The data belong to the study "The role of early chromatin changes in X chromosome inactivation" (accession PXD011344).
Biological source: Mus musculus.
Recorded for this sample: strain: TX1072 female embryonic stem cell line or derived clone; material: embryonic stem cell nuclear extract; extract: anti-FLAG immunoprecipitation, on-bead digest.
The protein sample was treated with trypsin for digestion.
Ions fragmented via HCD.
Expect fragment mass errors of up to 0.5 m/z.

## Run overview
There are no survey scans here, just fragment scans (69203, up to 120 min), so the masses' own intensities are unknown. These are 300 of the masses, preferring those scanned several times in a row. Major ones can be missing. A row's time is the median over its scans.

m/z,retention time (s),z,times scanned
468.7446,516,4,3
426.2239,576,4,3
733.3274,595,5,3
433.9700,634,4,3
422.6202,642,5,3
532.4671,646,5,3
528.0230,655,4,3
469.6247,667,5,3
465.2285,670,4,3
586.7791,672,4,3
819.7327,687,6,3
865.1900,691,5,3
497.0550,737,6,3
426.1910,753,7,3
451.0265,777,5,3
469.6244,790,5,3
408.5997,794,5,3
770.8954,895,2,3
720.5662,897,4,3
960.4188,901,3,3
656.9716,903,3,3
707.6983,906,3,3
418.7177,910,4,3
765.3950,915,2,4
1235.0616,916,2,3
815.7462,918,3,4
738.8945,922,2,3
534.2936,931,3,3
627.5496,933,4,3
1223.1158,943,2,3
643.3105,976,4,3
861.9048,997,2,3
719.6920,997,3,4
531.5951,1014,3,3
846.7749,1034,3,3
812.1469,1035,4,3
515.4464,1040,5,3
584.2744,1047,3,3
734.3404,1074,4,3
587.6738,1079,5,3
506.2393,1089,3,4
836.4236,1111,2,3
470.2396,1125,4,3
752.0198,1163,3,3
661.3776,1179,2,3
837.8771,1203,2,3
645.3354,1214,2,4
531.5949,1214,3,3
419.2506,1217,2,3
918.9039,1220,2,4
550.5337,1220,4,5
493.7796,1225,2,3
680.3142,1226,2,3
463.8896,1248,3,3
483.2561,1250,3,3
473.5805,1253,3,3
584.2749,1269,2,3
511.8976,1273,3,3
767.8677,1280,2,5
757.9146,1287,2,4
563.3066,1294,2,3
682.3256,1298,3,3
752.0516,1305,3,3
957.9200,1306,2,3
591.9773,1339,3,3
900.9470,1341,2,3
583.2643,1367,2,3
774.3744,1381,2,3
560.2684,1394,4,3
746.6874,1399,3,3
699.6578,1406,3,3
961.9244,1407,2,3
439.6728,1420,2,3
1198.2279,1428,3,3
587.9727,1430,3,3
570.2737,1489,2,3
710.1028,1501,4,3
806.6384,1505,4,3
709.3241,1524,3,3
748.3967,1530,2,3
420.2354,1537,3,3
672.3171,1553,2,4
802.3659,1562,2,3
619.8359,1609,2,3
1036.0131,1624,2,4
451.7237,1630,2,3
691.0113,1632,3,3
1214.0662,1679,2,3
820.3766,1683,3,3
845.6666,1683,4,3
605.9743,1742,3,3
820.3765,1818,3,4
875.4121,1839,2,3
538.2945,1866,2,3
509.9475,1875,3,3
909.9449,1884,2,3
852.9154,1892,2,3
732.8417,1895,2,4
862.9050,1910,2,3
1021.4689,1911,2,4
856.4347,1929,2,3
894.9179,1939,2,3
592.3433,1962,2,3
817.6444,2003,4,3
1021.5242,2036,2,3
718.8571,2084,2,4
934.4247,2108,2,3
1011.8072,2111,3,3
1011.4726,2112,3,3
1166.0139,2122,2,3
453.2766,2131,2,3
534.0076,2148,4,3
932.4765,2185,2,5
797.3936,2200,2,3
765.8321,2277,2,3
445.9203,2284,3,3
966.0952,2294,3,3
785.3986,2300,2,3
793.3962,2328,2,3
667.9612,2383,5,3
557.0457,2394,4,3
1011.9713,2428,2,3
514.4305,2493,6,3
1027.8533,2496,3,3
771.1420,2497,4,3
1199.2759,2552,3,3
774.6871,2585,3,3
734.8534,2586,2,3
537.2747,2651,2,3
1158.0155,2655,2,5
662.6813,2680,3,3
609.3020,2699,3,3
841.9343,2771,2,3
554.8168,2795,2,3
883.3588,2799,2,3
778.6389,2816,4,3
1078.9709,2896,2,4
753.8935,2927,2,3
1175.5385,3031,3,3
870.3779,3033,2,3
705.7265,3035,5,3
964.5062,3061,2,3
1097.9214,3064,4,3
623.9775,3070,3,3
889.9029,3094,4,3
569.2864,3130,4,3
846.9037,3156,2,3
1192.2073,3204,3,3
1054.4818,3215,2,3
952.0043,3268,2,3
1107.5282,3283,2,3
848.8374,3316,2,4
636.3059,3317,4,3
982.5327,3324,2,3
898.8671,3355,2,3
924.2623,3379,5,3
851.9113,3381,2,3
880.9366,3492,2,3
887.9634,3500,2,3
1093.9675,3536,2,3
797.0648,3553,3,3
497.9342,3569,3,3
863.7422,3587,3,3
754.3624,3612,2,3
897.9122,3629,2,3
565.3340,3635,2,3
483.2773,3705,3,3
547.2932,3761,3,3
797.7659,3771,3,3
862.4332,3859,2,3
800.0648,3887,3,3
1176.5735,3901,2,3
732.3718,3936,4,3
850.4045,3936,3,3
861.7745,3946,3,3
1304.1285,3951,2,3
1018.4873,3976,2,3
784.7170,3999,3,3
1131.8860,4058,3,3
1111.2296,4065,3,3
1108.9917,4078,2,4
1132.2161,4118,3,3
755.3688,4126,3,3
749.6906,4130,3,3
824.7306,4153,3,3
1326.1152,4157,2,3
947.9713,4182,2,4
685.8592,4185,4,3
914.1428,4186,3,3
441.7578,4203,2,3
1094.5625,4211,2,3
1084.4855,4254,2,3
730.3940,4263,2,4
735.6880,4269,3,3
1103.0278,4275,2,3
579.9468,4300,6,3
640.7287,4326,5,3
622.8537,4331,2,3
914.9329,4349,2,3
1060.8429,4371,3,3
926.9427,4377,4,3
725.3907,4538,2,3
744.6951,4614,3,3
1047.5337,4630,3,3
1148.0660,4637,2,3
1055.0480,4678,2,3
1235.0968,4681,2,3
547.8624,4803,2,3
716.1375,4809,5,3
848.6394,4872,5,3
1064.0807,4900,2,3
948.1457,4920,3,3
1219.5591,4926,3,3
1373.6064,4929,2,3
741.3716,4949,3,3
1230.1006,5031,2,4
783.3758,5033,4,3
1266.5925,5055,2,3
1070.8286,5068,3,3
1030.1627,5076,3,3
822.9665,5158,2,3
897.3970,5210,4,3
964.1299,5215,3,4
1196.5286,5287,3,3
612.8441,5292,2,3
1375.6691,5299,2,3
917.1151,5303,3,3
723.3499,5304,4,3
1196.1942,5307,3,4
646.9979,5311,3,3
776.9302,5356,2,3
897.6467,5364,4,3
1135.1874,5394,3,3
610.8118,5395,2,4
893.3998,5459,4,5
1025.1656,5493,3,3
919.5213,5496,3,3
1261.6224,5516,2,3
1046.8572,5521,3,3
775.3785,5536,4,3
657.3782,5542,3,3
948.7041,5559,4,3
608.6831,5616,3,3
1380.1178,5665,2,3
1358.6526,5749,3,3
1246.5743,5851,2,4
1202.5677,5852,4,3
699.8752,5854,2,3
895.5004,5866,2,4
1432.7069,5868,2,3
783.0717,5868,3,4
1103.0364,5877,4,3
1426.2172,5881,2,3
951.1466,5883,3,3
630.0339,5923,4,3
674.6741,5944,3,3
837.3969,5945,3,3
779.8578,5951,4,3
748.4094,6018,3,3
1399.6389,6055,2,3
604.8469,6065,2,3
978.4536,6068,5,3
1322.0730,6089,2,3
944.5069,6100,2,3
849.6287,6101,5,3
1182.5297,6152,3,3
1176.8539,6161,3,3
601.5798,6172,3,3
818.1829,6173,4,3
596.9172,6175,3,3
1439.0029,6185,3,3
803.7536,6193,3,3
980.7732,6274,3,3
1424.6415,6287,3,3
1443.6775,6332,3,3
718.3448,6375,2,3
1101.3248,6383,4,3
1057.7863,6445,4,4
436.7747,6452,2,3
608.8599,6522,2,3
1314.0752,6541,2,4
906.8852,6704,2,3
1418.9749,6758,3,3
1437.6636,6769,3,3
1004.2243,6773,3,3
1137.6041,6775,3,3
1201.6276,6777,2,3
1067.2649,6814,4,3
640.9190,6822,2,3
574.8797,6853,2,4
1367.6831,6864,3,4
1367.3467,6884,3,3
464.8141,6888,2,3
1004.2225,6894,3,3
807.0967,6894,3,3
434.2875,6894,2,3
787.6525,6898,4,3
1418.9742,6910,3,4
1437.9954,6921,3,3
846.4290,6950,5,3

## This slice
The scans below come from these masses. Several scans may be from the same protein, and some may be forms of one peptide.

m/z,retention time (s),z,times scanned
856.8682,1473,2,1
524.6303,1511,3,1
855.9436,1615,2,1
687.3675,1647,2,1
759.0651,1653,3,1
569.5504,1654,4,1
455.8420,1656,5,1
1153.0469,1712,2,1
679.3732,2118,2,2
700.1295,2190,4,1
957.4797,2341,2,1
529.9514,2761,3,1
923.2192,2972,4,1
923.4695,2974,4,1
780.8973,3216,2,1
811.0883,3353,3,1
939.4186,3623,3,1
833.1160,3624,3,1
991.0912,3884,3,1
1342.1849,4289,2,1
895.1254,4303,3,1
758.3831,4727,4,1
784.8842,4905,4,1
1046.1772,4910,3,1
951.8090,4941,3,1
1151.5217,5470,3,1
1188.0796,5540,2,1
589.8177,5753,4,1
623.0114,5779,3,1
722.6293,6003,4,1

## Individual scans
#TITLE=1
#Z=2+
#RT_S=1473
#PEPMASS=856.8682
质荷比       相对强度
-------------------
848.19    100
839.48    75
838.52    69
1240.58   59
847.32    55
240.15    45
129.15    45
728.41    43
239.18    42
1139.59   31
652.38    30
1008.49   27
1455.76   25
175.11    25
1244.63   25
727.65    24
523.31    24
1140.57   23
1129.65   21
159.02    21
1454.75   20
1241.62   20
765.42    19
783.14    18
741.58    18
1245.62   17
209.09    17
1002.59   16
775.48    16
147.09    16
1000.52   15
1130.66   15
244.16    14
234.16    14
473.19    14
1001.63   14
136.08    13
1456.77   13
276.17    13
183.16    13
Peak annotations: y1 +K (147.09), y2 +S (234.16), y5 +SSD (523.31), y6 +E (652.38), y7 +I (765.42), y9 +QD (1008.49), y10 +M (1139.59), y11 +T (1240.58), b2 +SA (159.02), b5 +ANE (473.19), y1-18 (129.15), precursor-18^2 (848.19), y10 M+1 (1140.57), y11 M+1 (1241.62)
Call: SAANETMQDIESSDSK
Conf.: very high

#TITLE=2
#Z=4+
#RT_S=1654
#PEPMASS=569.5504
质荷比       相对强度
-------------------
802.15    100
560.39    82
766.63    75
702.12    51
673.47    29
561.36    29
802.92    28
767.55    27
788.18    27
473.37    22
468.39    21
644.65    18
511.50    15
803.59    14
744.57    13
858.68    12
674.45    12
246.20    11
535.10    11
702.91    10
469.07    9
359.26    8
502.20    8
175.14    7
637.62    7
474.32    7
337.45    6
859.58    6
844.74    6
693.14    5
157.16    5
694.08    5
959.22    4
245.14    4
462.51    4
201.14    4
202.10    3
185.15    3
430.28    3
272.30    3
Peak annotations: y1 +R (175.14), y2 +A (246.20), y3 +I (359.26), y4 +N (473.37), y5 +S (560.39), y6 +L (673.47), y7 +A (744.57), b11^2 (644.65), b12^2 +D (702.12), b12^3 (468.39), b13^2 +E (766.63), b13^3 (511.50), b14^2 +A (802.15), b14^3 (535.10), b15^2 +L (858.68), b17^2 +SN (959.22), y1-18 (157.16), b12-18^2 (693.14), y4 M+1 (474.32), y5 M+1 (561.36), y6 M+1 (674.45)
Call: RTPVKDRFSAEDEALSNIAR
Conf.: high

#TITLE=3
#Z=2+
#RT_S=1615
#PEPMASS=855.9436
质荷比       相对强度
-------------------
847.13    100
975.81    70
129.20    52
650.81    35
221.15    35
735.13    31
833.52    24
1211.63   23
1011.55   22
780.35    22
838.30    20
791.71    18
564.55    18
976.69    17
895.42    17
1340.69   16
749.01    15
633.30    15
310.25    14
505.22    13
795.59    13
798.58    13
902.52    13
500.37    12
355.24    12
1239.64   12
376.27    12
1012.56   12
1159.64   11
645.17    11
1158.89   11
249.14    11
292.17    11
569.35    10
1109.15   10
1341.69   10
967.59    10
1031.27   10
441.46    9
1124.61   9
Peak annotations: y2 +YK (310.25), y6 (795.59), y8 +SE (1011.55), y9 +L (1124.61), y10 +S (1211.63), y11 +E (1340.69), y12^2 +K (735.13), y13^2 +L (791.71), b4 (500.37), y1-18 (129.20), y2-18 (292.17), b5-18 (569.35), precursor-18^2 (847.13), y8 M+1 (1012.56), y11 M+1 (1341.69)
Call: ELKESLSEVEEKYK
Conf.: very high

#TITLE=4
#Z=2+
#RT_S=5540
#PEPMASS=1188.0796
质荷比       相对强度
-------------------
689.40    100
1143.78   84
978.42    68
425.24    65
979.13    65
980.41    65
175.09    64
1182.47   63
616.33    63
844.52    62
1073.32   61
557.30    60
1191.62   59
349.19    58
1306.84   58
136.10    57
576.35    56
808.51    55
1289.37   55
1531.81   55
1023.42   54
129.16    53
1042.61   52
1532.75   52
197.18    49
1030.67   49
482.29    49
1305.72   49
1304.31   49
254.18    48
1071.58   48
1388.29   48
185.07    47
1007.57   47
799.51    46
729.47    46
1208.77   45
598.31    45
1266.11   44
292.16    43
Peak annotations: y1 +R (175.09), y3 +SS (349.19), y5 +NI (576.35), y6 +L (689.40), y10 (1191.62), y11 +N (1305.72), y13 +PE (1531.81), y17^2 (978.42), y19^2 +AG (1042.61), b3 +SGF (292.16), b7 (616.33), b8 +I (729.47), b9 +D (844.52), b7-18 (598.31), y13 M+1 (1532.75)
Call: SGFAGPVIDPENEELMLNISSR
Conf.: very high

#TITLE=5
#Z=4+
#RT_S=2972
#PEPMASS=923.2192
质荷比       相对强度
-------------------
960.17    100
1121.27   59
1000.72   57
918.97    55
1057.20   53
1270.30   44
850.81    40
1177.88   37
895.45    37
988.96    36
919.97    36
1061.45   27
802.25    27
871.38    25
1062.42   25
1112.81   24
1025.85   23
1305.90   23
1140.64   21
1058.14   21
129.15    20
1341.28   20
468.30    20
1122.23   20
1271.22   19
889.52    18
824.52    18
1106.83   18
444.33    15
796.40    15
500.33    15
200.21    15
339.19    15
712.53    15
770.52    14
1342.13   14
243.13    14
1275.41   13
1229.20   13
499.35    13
Peak annotations: y9 (1061.45), y13^2 (770.52), y17^2 (1000.72), y18^2 +L (1057.20), y19^2 +Q (1121.27), y20^2 +L (1177.88), y22^2 +GQ (1270.30), y23^2 +A (1305.90), y24^2 +A (1341.28), y26^3 +PV (960.17), y27^3 +S (988.96), b4^2 (243.13), b3-17 (339.19), b4-17 (468.30), b7-17 (796.40), a2 (200.21), precursor-18^4 (918.97)
Call: QVQELQSPVAAGQLQLTETEANHRAETESLQQR
Conf.: high

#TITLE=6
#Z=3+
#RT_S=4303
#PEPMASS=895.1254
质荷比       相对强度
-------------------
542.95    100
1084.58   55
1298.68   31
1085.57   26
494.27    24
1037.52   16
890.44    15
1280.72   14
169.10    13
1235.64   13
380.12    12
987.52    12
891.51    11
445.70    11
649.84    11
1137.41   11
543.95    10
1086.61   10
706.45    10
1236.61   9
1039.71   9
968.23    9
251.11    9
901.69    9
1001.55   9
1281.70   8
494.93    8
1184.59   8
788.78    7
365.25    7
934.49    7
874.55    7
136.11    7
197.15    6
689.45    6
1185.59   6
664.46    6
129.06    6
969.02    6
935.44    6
Peak annotations: y6 (664.46), y8 +PE (890.44), y8^2 (445.70), y9 +P (987.52), y9^2 (494.27), y10 +P (1084.58), y10^2 (542.95), y12 +PV (1280.72), b2 +VP (197.15), b10 (934.49), b11 +C (1037.52), b13 +PT (1235.64), b21-18^2 (1001.55), a2 (169.10), y10 M+1 (1085.57), b13 M+1 (1236.61), y12 M+1 (1281.70)
Call: VPPLQSSGPACPTPAPVPPPEAPSSFR
Conf.: high

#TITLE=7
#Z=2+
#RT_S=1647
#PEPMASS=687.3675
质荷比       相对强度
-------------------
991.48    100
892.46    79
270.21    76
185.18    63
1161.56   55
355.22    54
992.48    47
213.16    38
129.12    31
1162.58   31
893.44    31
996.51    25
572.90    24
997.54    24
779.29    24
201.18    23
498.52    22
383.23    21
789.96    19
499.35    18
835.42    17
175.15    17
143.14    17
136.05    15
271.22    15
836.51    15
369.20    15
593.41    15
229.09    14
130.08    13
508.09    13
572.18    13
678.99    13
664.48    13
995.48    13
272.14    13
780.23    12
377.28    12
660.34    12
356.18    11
Peak annotations: y3 +TEK (377.28), y5 +SE (593.41), y6 +A (664.48), y8 +GN (835.42), y9 +G (892.46), y10 +V (991.48), y12 +GI (1161.56), b2 +LV (213.16), b3 +G (270.21), b4 +I (383.23), b11 (997.54), y1-18 (129.12), a2 (185.18), a4 (355.22), y9 M+1 (893.44), y10 M+1 (992.48), y12 M+1 (1162.58)
Call: LVGIVGGNASETEK
Conf.: very high

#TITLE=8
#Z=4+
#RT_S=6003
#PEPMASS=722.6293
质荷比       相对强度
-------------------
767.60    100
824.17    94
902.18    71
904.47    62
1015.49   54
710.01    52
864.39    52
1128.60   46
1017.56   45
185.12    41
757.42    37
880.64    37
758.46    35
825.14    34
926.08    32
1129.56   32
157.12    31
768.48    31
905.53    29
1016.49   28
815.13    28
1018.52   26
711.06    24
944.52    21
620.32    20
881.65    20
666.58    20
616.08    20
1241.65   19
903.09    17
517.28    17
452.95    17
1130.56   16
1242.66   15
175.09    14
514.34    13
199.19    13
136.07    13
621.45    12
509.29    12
Peak annotations: y1 +R (175.09), y5 (517.28), y6 +C (620.32), y7 +H (757.42), y8 +F (904.47), y8^2 (452.95), y9 +I (1017.56), y9^2 (509.29), y11^2 +NV (616.08), y12^2 +T (666.58), y13^2 +S (710.01), y14^2 +D (767.60), y15^2 +I (824.17), y16^2 +I (880.64), y23^3 (864.39), y24^3 +L (902.18), b2 +LA (185.12), b5 +LSE (514.34), b9 (1015.49), b10 +I (1128.60), b11 +I (1241.65), a2 or y1-18 (157.12), y15-18^2 or b22^3 (815.13), y8 M+1 (905.53), b9 M+1 (1016.49), y9 M+1 (1018.52), b10 M+1 (1129.56), b11 M+1 (1242.66)
Call: LALSEEDKEIIIDSTNVIFHCAATVR
Conf.: very high

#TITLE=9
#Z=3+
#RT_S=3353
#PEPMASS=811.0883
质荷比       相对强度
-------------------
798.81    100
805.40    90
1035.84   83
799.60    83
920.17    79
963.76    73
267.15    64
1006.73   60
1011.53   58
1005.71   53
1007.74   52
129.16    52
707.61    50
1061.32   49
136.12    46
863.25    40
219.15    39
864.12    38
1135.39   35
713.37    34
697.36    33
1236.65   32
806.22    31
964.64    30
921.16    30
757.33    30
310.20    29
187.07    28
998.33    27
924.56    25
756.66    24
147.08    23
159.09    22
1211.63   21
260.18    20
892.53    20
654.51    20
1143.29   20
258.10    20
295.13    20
Relative to scan 3, this peptide measures about 720.37 Da heavier. Shared peaks include scan 3's y2, y8 and y10.
Peak annotations: y1 +K (147.08), y2 +Y (310.20), y7 (924.56), y8 +S (1011.53), y10 +SL (1211.63), y15^2 (920.17), y18^3 +QGL (713.37), b2 +YM (295.13), b11^2 (654.51), b18^2 (1061.32), b19^2 +Y (1143.29), y1-18 (129.16), a2 (267.15), precursor-18^3 (805.40), Imm-Y (136.12)
Call: YMQGLKELKESLSEVEEKYK
Conf.: very high

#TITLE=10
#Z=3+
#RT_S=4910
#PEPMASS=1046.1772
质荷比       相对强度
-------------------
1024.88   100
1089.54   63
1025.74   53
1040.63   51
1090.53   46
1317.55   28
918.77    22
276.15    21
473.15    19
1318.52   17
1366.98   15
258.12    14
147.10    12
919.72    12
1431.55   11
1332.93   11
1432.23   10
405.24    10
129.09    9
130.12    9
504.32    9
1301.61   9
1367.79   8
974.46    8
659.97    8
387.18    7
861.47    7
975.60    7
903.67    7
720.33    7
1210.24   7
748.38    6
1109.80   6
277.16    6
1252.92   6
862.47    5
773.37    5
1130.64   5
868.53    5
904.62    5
Peak annotations: y1 +K (147.10), y2 +E (276.15), y3 +E (405.24), y4 +V (504.32), y6 +SE (720.33), y11^2 (659.97), y16^2 (918.77), y18^2 +PD (1024.88), y24^2 (1332.93), b5 (473.15), b8 +TSS (748.38), b9 +L (861.47), b10 +I (974.46), b11 +D (1089.54), b13 +PD (1301.61), b24^2 (1252.92), b25^2 +E (1317.55), b26^2 +V (1366.98), b27^2 +E (1431.55), y2-18 (258.12), y3-18 (387.18), a1 or y1-18 (129.09), b11 M+1 (1090.53)
Call: RGSGDTSSLIDPDTSLSELRESLSEVEEK
Conf.: very high

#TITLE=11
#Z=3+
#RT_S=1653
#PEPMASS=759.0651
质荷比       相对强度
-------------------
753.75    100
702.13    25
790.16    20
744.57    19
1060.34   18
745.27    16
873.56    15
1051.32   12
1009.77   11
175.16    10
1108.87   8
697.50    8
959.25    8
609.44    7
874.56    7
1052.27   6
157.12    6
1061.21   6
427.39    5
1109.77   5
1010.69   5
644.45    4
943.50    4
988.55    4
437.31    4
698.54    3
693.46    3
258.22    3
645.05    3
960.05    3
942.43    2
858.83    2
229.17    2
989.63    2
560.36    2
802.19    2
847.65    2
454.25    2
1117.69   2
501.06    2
The same neutral mass as scan 2, in a different charge state and at about the same time. Recurring here: scan 2's b11^2, b12^2, b17^2, y1, y5 and y7.
Peak annotations: y1 +R (175.16), y5 (560.36), y7 +AL (744.57), y8 +E (873.56), y9 +D (988.55), y10 +E (1117.69), y14^2 (790.16), y18^2 (1009.77), y19^2 +T (1060.34), b2 +RT (258.22), b4 +PV (454.25), b6 +KD (697.50), b7^2 +R (427.39), b11^2 (644.45), b12^2 +D (702.13), b17^2 (959.25), y1-18 (157.12), y2-17 (229.17), b19^2 or y19-18^2 (1051.32), b6 M+1 (698.54), y8 M+1 (874.56), y9 M+1 (989.63)
Call: RTPVKDRFSAEDEALSNIAR
Conf.: very high

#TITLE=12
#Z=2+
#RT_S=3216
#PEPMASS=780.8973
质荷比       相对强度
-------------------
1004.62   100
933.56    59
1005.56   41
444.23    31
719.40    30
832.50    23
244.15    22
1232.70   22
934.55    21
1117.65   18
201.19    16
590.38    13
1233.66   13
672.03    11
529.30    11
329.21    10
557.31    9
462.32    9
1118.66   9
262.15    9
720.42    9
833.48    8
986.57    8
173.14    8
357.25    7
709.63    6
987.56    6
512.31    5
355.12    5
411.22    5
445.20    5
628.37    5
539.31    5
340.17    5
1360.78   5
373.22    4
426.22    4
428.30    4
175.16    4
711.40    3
Peak annotations: y1 +R (175.16), y2 +S (262.15), y4 +SI (462.32), y5 +Q (590.38), y6 +E (719.40), y7 +L (832.50), y8 +T (933.56), y9 +A (1004.62), y10 +I (1117.65), y11 +D (1232.70), y12 +Q (1360.78), b2 +AE (201.19), b3 +Q (329.21), b4 +D (444.23), b5 +I (557.31), b6 +A (628.37), y2-18 (244.15), y3-18 (357.25), y9-18 (986.57), y12-18^2 (672.03), b4-18 (426.22), b5-18 (539.31), b7-18 (711.40), a2 (173.14), a5 (529.30), y6 M+1 (720.42), y7 M+1 (833.48), y8 M+1 (934.55), y9 M+1 (1005.56), y10 M+1 (1118.66), y11 M+1 (1233.66)
Call: AEQDIATLEQSISR
Conf.: very high

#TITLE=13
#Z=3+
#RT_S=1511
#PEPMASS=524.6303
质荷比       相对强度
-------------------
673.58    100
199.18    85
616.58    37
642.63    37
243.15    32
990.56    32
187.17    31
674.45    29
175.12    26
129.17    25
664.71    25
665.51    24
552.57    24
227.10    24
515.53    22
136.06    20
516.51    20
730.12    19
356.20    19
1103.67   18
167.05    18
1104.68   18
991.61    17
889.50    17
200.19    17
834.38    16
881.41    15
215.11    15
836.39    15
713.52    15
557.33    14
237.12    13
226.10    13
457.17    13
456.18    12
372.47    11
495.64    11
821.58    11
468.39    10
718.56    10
Peak annotations: y1 +R (175.12), y7 (889.50), y8 +T (990.56), y8^2 (495.64), y9 +L (1103.67), y9^2 (552.57), y10^2 +Q (616.58), y11^2 +N (673.58), y12^2 +I (730.12), b2 +LI (227.10), b11^2 (642.63), a2 (199.18), y8 M+1 (991.61)
Call: LINQLTEEKNTLR
Conf.: very high

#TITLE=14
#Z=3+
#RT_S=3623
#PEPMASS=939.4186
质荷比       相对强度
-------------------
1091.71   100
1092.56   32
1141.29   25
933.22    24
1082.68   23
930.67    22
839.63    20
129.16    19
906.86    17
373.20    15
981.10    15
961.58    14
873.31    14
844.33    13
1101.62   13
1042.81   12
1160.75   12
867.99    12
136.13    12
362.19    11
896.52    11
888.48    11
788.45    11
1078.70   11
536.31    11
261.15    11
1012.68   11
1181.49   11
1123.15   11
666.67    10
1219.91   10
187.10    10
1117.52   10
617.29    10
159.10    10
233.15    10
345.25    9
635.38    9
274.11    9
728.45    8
Peak annotations: y7 (873.31), y9 +DE (1117.52), y17^2 (961.58), y18^2 +Y (1042.81), y19^2 +P (1091.71), y20^2 +V (1141.29), b2 +GT (159.10), b3 +D (274.11), b4 +V (373.20), b5 +Y (536.31), b6 +V (635.38), y1-18 (129.16), y19-18^2 (1082.68), b6-18 (617.29), a4 (345.25), Imm-Y (136.13)
Call: GTDVYVPYTSPSLESCDEGFQHQEK
Conf.: high

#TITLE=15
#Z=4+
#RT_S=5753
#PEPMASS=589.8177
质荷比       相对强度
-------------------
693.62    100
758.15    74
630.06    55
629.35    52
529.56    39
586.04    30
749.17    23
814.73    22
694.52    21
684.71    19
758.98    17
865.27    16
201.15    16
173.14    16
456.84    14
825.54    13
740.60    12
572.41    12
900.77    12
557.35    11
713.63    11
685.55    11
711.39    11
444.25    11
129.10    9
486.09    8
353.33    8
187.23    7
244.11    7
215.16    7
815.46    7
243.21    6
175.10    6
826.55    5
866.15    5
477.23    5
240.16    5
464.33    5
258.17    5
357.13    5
Compared with scan 12, this peptide measures about 795.46 Da heavier. Recurring here: that scan's b2, b4, b5 and y1.
Peak annotations: y1 +R (175.10), y4^2 +QVL (258.17), y5 +G (572.41), y8^2 +RLE (486.09), y9^2 +S (529.56), y10^2 +I (586.04), y11^2 +S (629.35), y12^2 +Q (693.62), y13^2 +E (758.15), y14^2 +L (814.73), y15^2 +T (865.27), y16^2 +A (900.77), b2 +AE (201.15), b4 +QD (444.25), b5 +I (557.35), y13-18^2 (749.17), b7-18 (711.39), b8-17 (825.54), a2 (173.14), b8-17 M+1 (826.55)
Call: AEQDIATLEQSISRLEGQVLR
Conf.: very high

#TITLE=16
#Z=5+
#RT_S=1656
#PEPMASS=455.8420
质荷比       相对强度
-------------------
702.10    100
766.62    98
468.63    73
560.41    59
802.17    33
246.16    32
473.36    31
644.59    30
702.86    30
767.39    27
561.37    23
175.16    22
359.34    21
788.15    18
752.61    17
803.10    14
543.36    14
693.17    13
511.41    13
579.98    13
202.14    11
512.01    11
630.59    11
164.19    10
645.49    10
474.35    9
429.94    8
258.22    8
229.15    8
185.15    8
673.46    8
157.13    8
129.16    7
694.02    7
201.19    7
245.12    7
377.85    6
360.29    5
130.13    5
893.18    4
The same neutral mass as scan 11, at another charge and at about the same time. The peaks in common include scan 11's b2, b11^2, b12^2, y1 and y5.
Peak annotations: y1 +R (175.16), y2 +A (246.16), y3 +I (359.34), y4 +N (473.36), y5 +S (560.41), y6 +L (673.46), b2 +RT (258.22), b10^2 (579.98), b11^2 +E (644.59), b11^3 (429.94), b12^2 +D (702.10), b12^3 (468.63), b13^2 +E (766.62), b13^3 (511.41), b14^2 +A (802.17), y1-18 (157.13), y2-17 (229.15), y5-17 (543.36), b16-18^2 (893.18), a1 (129.16), y3 M+1 (360.29), y4 M+1 (474.35), y5 M+1 (561.37)
Call: RTPVKDRFSAEDEALSNIAR
Conf.: very high

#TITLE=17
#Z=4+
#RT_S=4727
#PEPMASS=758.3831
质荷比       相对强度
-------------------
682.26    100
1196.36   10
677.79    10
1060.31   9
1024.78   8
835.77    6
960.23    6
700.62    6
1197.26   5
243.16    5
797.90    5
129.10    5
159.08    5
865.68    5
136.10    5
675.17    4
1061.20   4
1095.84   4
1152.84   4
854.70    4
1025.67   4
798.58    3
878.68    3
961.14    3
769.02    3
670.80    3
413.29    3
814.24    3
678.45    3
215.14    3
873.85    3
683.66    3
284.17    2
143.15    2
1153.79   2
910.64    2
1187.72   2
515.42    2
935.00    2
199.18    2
Peak annotations: y2 +HK (284.17), y8^2 (413.29), b2 +LT (215.14), b6 (682.26), b18^2 (960.23), b19^2 +Q[Deamidated] (1024.78), b20^2 +A (1060.31), y1-18 (129.10), b19-17^3 or b19-18^3 (677.79)
Call: LTTLRPGGAQDPEHKMVSQ[Deamidated]ASDIQGAGHK
Conf.: very low
Other contenders: LTTLRPGGAQ[Deamidated]DPEHKMVSQASDIQGAGHK (very low); LTTLRPGGAQDPEHKMVSQASDIQ[Deamidated]GAGHK (very low)

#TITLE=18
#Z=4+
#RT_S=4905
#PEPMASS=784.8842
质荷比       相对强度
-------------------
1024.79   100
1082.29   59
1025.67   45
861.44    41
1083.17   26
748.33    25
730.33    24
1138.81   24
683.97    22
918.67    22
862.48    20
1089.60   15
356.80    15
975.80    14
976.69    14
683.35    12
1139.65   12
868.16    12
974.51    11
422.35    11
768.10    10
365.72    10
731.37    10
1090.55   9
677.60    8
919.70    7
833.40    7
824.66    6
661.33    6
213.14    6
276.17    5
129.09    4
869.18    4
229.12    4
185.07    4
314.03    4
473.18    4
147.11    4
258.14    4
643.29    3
Same neutral mass as scan 10, at another charge and at about the same time. The peaks in common include that scan's b8, b9, b10, b11, y1, y2, y16^2 and y18^2.
Peak annotations: y1 +K (147.11), y2 +E (276.17), y7 (833.40), y13^2 (768.10), y14^2 +L (824.66), y15^2 +S (868.16), y16^2 +T (918.67), y18^2 +PD (1024.79), y18^3 (683.35), y19^2 +D (1082.29), y20^2 +I (1138.81), b5 (473.18), b7 +TS (661.33), b8 +S (748.33), b9 +L (861.44), b10 +I (974.51), b11 +D (1089.60), y2-18 (258.14), b7-18 (643.29), b8-18 (730.33), b9 M+1 (862.48), b11 M+1 (1090.55)
Call: RGSGDTSSLIDPDTSLSELRESLSEVEEK
Conf.: very high

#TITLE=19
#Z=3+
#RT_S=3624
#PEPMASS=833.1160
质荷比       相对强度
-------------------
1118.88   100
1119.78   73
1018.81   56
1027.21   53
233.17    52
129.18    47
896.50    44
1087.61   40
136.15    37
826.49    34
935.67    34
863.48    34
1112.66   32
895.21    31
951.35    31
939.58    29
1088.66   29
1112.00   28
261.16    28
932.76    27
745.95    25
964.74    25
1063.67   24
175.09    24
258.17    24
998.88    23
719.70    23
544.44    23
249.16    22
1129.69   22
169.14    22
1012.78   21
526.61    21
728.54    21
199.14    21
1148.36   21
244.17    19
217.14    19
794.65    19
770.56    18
Peak annotations: y9 (1087.61), y9^2 (544.44), b7 (826.49), b8 +L (939.58), b20^2 (1112.00), y2-17 (258.17), y6-18 (728.54), y9 M+1 (1088.66)
Call: VRELEQALLASAEPFPKVEDQK
Conf.: high

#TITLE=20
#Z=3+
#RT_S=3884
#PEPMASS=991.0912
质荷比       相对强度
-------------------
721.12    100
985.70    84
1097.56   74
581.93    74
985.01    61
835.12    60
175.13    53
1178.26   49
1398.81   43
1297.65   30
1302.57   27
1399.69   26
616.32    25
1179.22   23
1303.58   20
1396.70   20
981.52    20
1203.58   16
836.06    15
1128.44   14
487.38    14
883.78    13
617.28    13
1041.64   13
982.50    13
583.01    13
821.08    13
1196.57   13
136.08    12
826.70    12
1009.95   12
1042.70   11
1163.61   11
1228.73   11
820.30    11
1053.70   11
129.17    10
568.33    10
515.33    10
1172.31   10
Peak annotations: y1 +R (175.13), y4 +YYD (616.32), y12^2 (835.12), y15^2 +SFD (1009.95), y16^2 +S (1053.70), b5 (515.33), b12 (1302.57), b20^2 (1178.26), b23^2 +YYD (1398.81), a1 (129.17), a5 (487.38), y8 or y18^2 (1163.61), precursor-18^3 (985.01), Imm-Y (136.08), b12 M+1 (1303.58)
Call: RSAAEMYGSSFDLDYDFQ[Deamidated]RDYYDR
Conf.: very low

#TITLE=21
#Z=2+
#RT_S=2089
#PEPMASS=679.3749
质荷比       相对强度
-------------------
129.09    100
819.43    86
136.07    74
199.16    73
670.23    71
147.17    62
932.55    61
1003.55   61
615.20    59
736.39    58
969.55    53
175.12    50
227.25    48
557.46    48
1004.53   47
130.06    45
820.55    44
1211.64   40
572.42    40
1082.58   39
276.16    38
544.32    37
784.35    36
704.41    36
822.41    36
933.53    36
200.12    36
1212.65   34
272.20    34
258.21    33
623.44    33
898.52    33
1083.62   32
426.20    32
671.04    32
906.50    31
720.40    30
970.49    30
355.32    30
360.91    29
Peak annotations: y1 +R (175.12), y6 (704.41), y7 +D (819.43), y8 +I (932.55), y9 +A (1003.55), b2 +LL (227.25), b3 +Q (355.32), b4 +A (426.20), a2 (199.16), precursor-18^2 (670.23), y7 M+1 (820.55), y8 M+1 (933.53), y9 M+1 (1004.53)
Call: LLQAIDSQSNIR
Conf.: very high

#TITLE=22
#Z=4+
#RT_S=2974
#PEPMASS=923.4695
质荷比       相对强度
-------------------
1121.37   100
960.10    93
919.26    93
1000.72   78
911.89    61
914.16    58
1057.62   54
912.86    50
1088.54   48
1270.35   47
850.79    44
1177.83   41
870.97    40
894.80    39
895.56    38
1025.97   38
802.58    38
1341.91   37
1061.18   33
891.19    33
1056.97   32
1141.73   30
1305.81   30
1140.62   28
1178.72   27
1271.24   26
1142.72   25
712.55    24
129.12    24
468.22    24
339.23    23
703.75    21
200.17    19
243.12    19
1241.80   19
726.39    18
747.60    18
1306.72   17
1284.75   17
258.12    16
Peak annotations: y18^2 (1057.62), y19^2 +Q (1121.37), y20^2 +L (1177.83), y22^2 +GQ (1270.35), y24^2 +AA (1341.91), y24^3 (894.80), b4^2 (243.12), b6 +LQ (726.39), b3-17 (339.23), b4-17 (468.22), a2 (200.17), precursor-18^4 (919.26)
Call: QVQELQSPVAAGQLQLTETEASHRAEIECLQQR
Conf.: high

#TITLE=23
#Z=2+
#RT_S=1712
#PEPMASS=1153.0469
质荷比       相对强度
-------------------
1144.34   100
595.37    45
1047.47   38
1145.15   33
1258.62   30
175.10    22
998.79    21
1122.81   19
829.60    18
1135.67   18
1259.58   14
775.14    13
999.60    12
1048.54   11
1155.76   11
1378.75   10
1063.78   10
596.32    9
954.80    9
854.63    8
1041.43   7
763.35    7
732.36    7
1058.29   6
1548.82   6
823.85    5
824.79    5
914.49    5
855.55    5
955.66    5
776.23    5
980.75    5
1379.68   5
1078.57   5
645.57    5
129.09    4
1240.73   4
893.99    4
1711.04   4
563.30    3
Peak annotations: y1 +R (175.10), y4 +YKE (595.37), y11 (1258.62), y14^2 +RQD (829.60), y15^2 +E (893.99), b9 (1047.47), y11-18 (1240.73), precursor-18^2 (1144.34), y4 M+1 (596.32), b9 M+1 (1048.54), y11 M+1 (1259.58)
Call: FGVQSERQDSSAVGFDYKER
Conf.: high

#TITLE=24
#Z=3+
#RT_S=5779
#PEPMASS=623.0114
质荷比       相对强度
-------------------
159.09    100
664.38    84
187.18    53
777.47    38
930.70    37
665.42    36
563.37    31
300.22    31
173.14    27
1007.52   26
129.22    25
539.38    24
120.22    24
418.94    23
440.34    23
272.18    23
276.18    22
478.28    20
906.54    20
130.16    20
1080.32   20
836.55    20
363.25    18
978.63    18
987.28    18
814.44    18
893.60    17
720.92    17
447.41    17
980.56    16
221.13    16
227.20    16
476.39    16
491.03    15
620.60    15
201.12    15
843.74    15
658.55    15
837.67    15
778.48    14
Peak annotations: y2 +TR (276.18), y3 +S (363.25), y4 +L (476.39), y5 +S (563.37), y6 +T (664.38), y7 +L (777.47), y8 +E (906.54), y9 +T (1007.52), b2 +SV (187.18), b3 +L (300.22), a2 (159.09), a3 (272.18), Imm-F (120.22), y6 M+1 (665.42), y7 M+1 (778.48)
Call: SVLLATFQTELTSLSTR
Conf.: very high

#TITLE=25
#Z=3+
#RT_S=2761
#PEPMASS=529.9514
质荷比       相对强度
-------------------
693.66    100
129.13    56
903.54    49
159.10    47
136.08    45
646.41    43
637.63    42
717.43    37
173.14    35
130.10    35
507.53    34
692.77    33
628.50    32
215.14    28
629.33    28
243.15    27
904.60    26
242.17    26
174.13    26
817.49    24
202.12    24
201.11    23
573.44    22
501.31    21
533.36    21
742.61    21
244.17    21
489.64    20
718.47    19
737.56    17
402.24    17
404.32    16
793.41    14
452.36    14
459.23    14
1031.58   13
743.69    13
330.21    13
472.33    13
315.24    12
Peak annotations: y3 +KEK (404.32), y4 +E (533.36), y5 +L (646.41), y6 +A (717.43), y7 +W (903.54), y7^2 (452.36), y8 +Q (1031.58), y10^2 +EL (637.63), y11^2 +L (693.66), y12^2 +S (737.56), b2 +NS (202.12), b3 +L (315.24), y1-18 (129.13), Imm-W (159.10), y6 M+1 (718.47), y7 M+1 (904.60)
Call: NSLELQWALEKEK
Conf.: very high

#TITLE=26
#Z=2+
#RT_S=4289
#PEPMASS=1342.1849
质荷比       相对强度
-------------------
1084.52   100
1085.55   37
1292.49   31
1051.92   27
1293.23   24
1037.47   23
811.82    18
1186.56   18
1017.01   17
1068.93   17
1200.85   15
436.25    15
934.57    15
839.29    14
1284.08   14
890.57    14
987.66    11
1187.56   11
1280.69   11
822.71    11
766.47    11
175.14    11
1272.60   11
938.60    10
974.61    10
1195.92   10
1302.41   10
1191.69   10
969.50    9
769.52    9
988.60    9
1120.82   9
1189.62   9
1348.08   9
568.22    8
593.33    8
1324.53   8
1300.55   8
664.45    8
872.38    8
Same neutral mass as scan 6, at another charge and at about the same time. The peaks in common include that scan's b10, b11, y6, y8, y9, y10 and y12.
Peak annotations: y1 +R (175.14), y5 (593.33), y6 +A (664.45), y8 +PE (890.57), y9 +P (987.66), y10 +P (1084.52), y12 +PV (1280.69), y24^2 (1195.92), y26^2 +PP (1292.49), b8 (766.47), b10 +PA (934.57), b11 +C (1037.47), y8-18 (872.38), y9-18 (969.50), y10 M+1 (1085.55)
Call: VPPLQSSGPACPTPAPVPPPEAPSSFR
Conf.: high

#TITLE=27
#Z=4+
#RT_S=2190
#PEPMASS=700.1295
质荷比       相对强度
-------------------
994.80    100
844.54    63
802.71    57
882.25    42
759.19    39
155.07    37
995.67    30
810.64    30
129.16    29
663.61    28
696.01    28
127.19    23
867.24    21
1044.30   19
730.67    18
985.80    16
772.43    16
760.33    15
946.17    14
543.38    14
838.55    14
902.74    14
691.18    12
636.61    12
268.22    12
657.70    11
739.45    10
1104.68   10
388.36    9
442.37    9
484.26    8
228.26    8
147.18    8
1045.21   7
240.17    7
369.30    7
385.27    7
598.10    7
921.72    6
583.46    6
Peak annotations: y1 +K (147.18), y3 +LK (388.36), y10 (1104.68), y14^2 (730.67), y15^2 +G (759.19), y16^2 +S (802.71), y17^2 +E (867.24), y18^2 +A (902.74), y19^2 +S (946.17), y20^2 +P (994.80), y20^3 (663.61), y21^2 +V (1044.30), y22^3 +K (739.45), y23^3 +V (772.43), y25^3 +TD (844.54), b2 +GP (155.07), b3 +L (268.22), b4 +T (369.30), b5 +D (484.26), b6 +V (583.46), b12^2 (598.10), y1-18 (129.16), y20-18^2 (985.80), a2 (127.19), a3 (240.17), b8 or y24^3 (810.64), y26^3 or b19-18^2 (882.25), precursor-18^4 (696.01)
Call: GPLTDVKVPSAESGGGLQSSAVKEDLKK
Conf.: very high

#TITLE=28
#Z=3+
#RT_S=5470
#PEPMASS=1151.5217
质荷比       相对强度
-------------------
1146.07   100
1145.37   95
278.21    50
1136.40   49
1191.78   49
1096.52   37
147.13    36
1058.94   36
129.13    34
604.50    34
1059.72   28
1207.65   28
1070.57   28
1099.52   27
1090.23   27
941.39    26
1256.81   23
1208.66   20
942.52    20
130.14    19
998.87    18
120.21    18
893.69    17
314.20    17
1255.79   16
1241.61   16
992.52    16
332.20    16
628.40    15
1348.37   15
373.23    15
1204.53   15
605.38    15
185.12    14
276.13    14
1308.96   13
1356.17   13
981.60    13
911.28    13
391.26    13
Peak annotations: no ion series assigned
Call: unassigned

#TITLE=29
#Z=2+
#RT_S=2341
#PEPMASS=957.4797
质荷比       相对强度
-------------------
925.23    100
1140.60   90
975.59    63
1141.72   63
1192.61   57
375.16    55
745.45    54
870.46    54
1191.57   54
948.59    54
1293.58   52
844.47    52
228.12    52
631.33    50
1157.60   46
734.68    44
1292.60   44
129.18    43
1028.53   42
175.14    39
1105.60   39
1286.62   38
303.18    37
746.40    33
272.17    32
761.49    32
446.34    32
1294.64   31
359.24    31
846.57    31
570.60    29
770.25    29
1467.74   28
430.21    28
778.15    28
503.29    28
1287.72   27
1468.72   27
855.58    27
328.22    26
Peak annotations: y1 +R (175.14), y3 +SP (359.24), y4 +A (430.21), y9 (870.46), y11 +AS (1028.53), y12 +E (1157.60), y13 +E (1286.62), b12-18 (1140.60), b15-17 (1467.74), y2 or a3 (272.17), precursor-18^2 (948.59), b12-18 M+1 (1141.72), y13 M+1 (1287.72), b15-17 M+1 (1468.72)
Call: ISVSLQEEASGGPQTASPR
Conf.: high

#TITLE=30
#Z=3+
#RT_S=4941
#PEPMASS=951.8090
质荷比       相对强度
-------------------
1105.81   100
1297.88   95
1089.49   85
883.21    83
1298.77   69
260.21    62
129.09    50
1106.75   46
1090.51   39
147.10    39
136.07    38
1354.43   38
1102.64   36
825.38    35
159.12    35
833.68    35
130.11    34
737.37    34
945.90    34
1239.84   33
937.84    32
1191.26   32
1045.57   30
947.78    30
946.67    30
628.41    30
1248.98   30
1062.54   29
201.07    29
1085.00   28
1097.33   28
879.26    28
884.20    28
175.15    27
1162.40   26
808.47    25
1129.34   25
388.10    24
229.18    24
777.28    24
Peak annotations: y1 +K (147.10), y2 +L (260.21), y13^2 (777.28), y15^2 +PD (883.21), y19^2 (1097.33), y21^2 +TS (1191.26), y22^2 +D (1248.98), b11 (1089.49), b24^2 (1297.88), b25^2 +L (1354.43), a1 or y1-18 (129.09), precursor-18^3 (945.90), Imm-Y (136.07), b11 M+1 (1090.51)
Call: RGSGDTSSLIDPDTSLSELRDIYDLK
Conf.: high

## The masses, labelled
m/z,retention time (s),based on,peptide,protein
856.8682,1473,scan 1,SAANETMQDIESSDSK,Qser1
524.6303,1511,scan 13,LINQLTEEKNTLR,Akap9
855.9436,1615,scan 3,ELKESLSEVEEKYK,a variant or close relative of Lrrfip2
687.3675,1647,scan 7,LVGIVGGNASETEK,Akap9
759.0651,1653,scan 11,RTPVKDRFSAEDEALSNIAR,Lrrfip2
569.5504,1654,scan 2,RTPVKDRFSAEDEALSNIAR,Lrrfip2
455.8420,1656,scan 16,RTPVKDRFSAEDEALSNIAR,Lrrfip2
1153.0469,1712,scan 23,FGVQSERQDSSAVGFDYKER,Cttn
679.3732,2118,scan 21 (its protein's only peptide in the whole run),LLQAIDSQSNIR,Med26 (rests on one peptide)
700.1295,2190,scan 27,GPLTDVKVPSAESGGGLQSSAVKEDLKK,Chchd6
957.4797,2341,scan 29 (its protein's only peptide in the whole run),ISVSLQEEASGGPQTASPR,Pnpla6 (rests on one peptide)
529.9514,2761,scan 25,NSLELQWALEKEK,Akap9
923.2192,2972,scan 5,QVQELQSPVAAGQLQLTETEANHRAETESLQQR,a variant or close relative of Akap9
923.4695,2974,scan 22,QVQELQSPVAAGQLQLTETEASHRAEIECLQQR,Akap9
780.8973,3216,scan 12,AEQDIATLEQSISR,Lrrfip2
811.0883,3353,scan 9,YMQGLKELKESLSEVEEKYK,a variant or close relative of Lrrfip2
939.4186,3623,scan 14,GTDVYVPYTSPSLESCDEGFQHQEK,Qser1
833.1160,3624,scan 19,VRELEQALLASAEPFPKVEDQK,Akap9
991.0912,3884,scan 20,RSAAEMYGSSFDLDYDFQ[Deamidated]RDYYDR (only a guess),"Hnrnpc, if the peptide is right"
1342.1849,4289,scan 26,VPPLQSSGPACPTPAPVPPPEAPSSFR,Pelp1
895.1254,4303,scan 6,VPPLQSSGPACPTPAPVPPPEAPSSFR,Pelp1
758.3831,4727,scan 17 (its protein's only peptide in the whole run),LTTLRPGGAQDPEHKMVSQ[Deamidated]ASDIQGAGHK (only a guess),"Adprhl1, if the peptide is right (rests on one peptide)"
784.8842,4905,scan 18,RGSGDTSSLIDPDTSLSELRESLSEVEEK,Lrrfip2
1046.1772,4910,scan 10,RGSGDTSSLIDPDTSLSELRESLSEVEEK,Lrrfip2
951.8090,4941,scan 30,RGSGDTSSLIDPDTSLSELRDIYDLK,a variant or close relative of Lrrfip2
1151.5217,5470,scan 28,unlabelled,-
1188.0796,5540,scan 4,SGFAGPVIDPENEELMLNISSR,Akap9
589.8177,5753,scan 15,AEQDIATLEQSISRLEGQVLR,Lrrfip2
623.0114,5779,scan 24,SVLLATFQTELTSLSTR,Akap9
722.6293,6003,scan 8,LALSEEDKEIIIDSTNVIFHCAATVR,Far1

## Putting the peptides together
- Scans 1 and 14: 2 peptides of Glutamine and serine-rich protein 1 (Qser1, A0A338P6K9). These scans cover residues 926-941 and 1159-1183 of its 1788 residues.
- Scans 2, 3, 9, 10, 11, 12, 15, 16, 18 and 30: 7 peptides of Leucine-rich repeat flightless-interacting protein 2 (Lrrfip2, Q91WK0) or of its close relatives.
- Scans 4, 5, 7, 13, 19, 22, 24 and 25: 8 peptides of A-kinase anchor protein 9 (Akap9, Q70FJ1) or of its close relatives.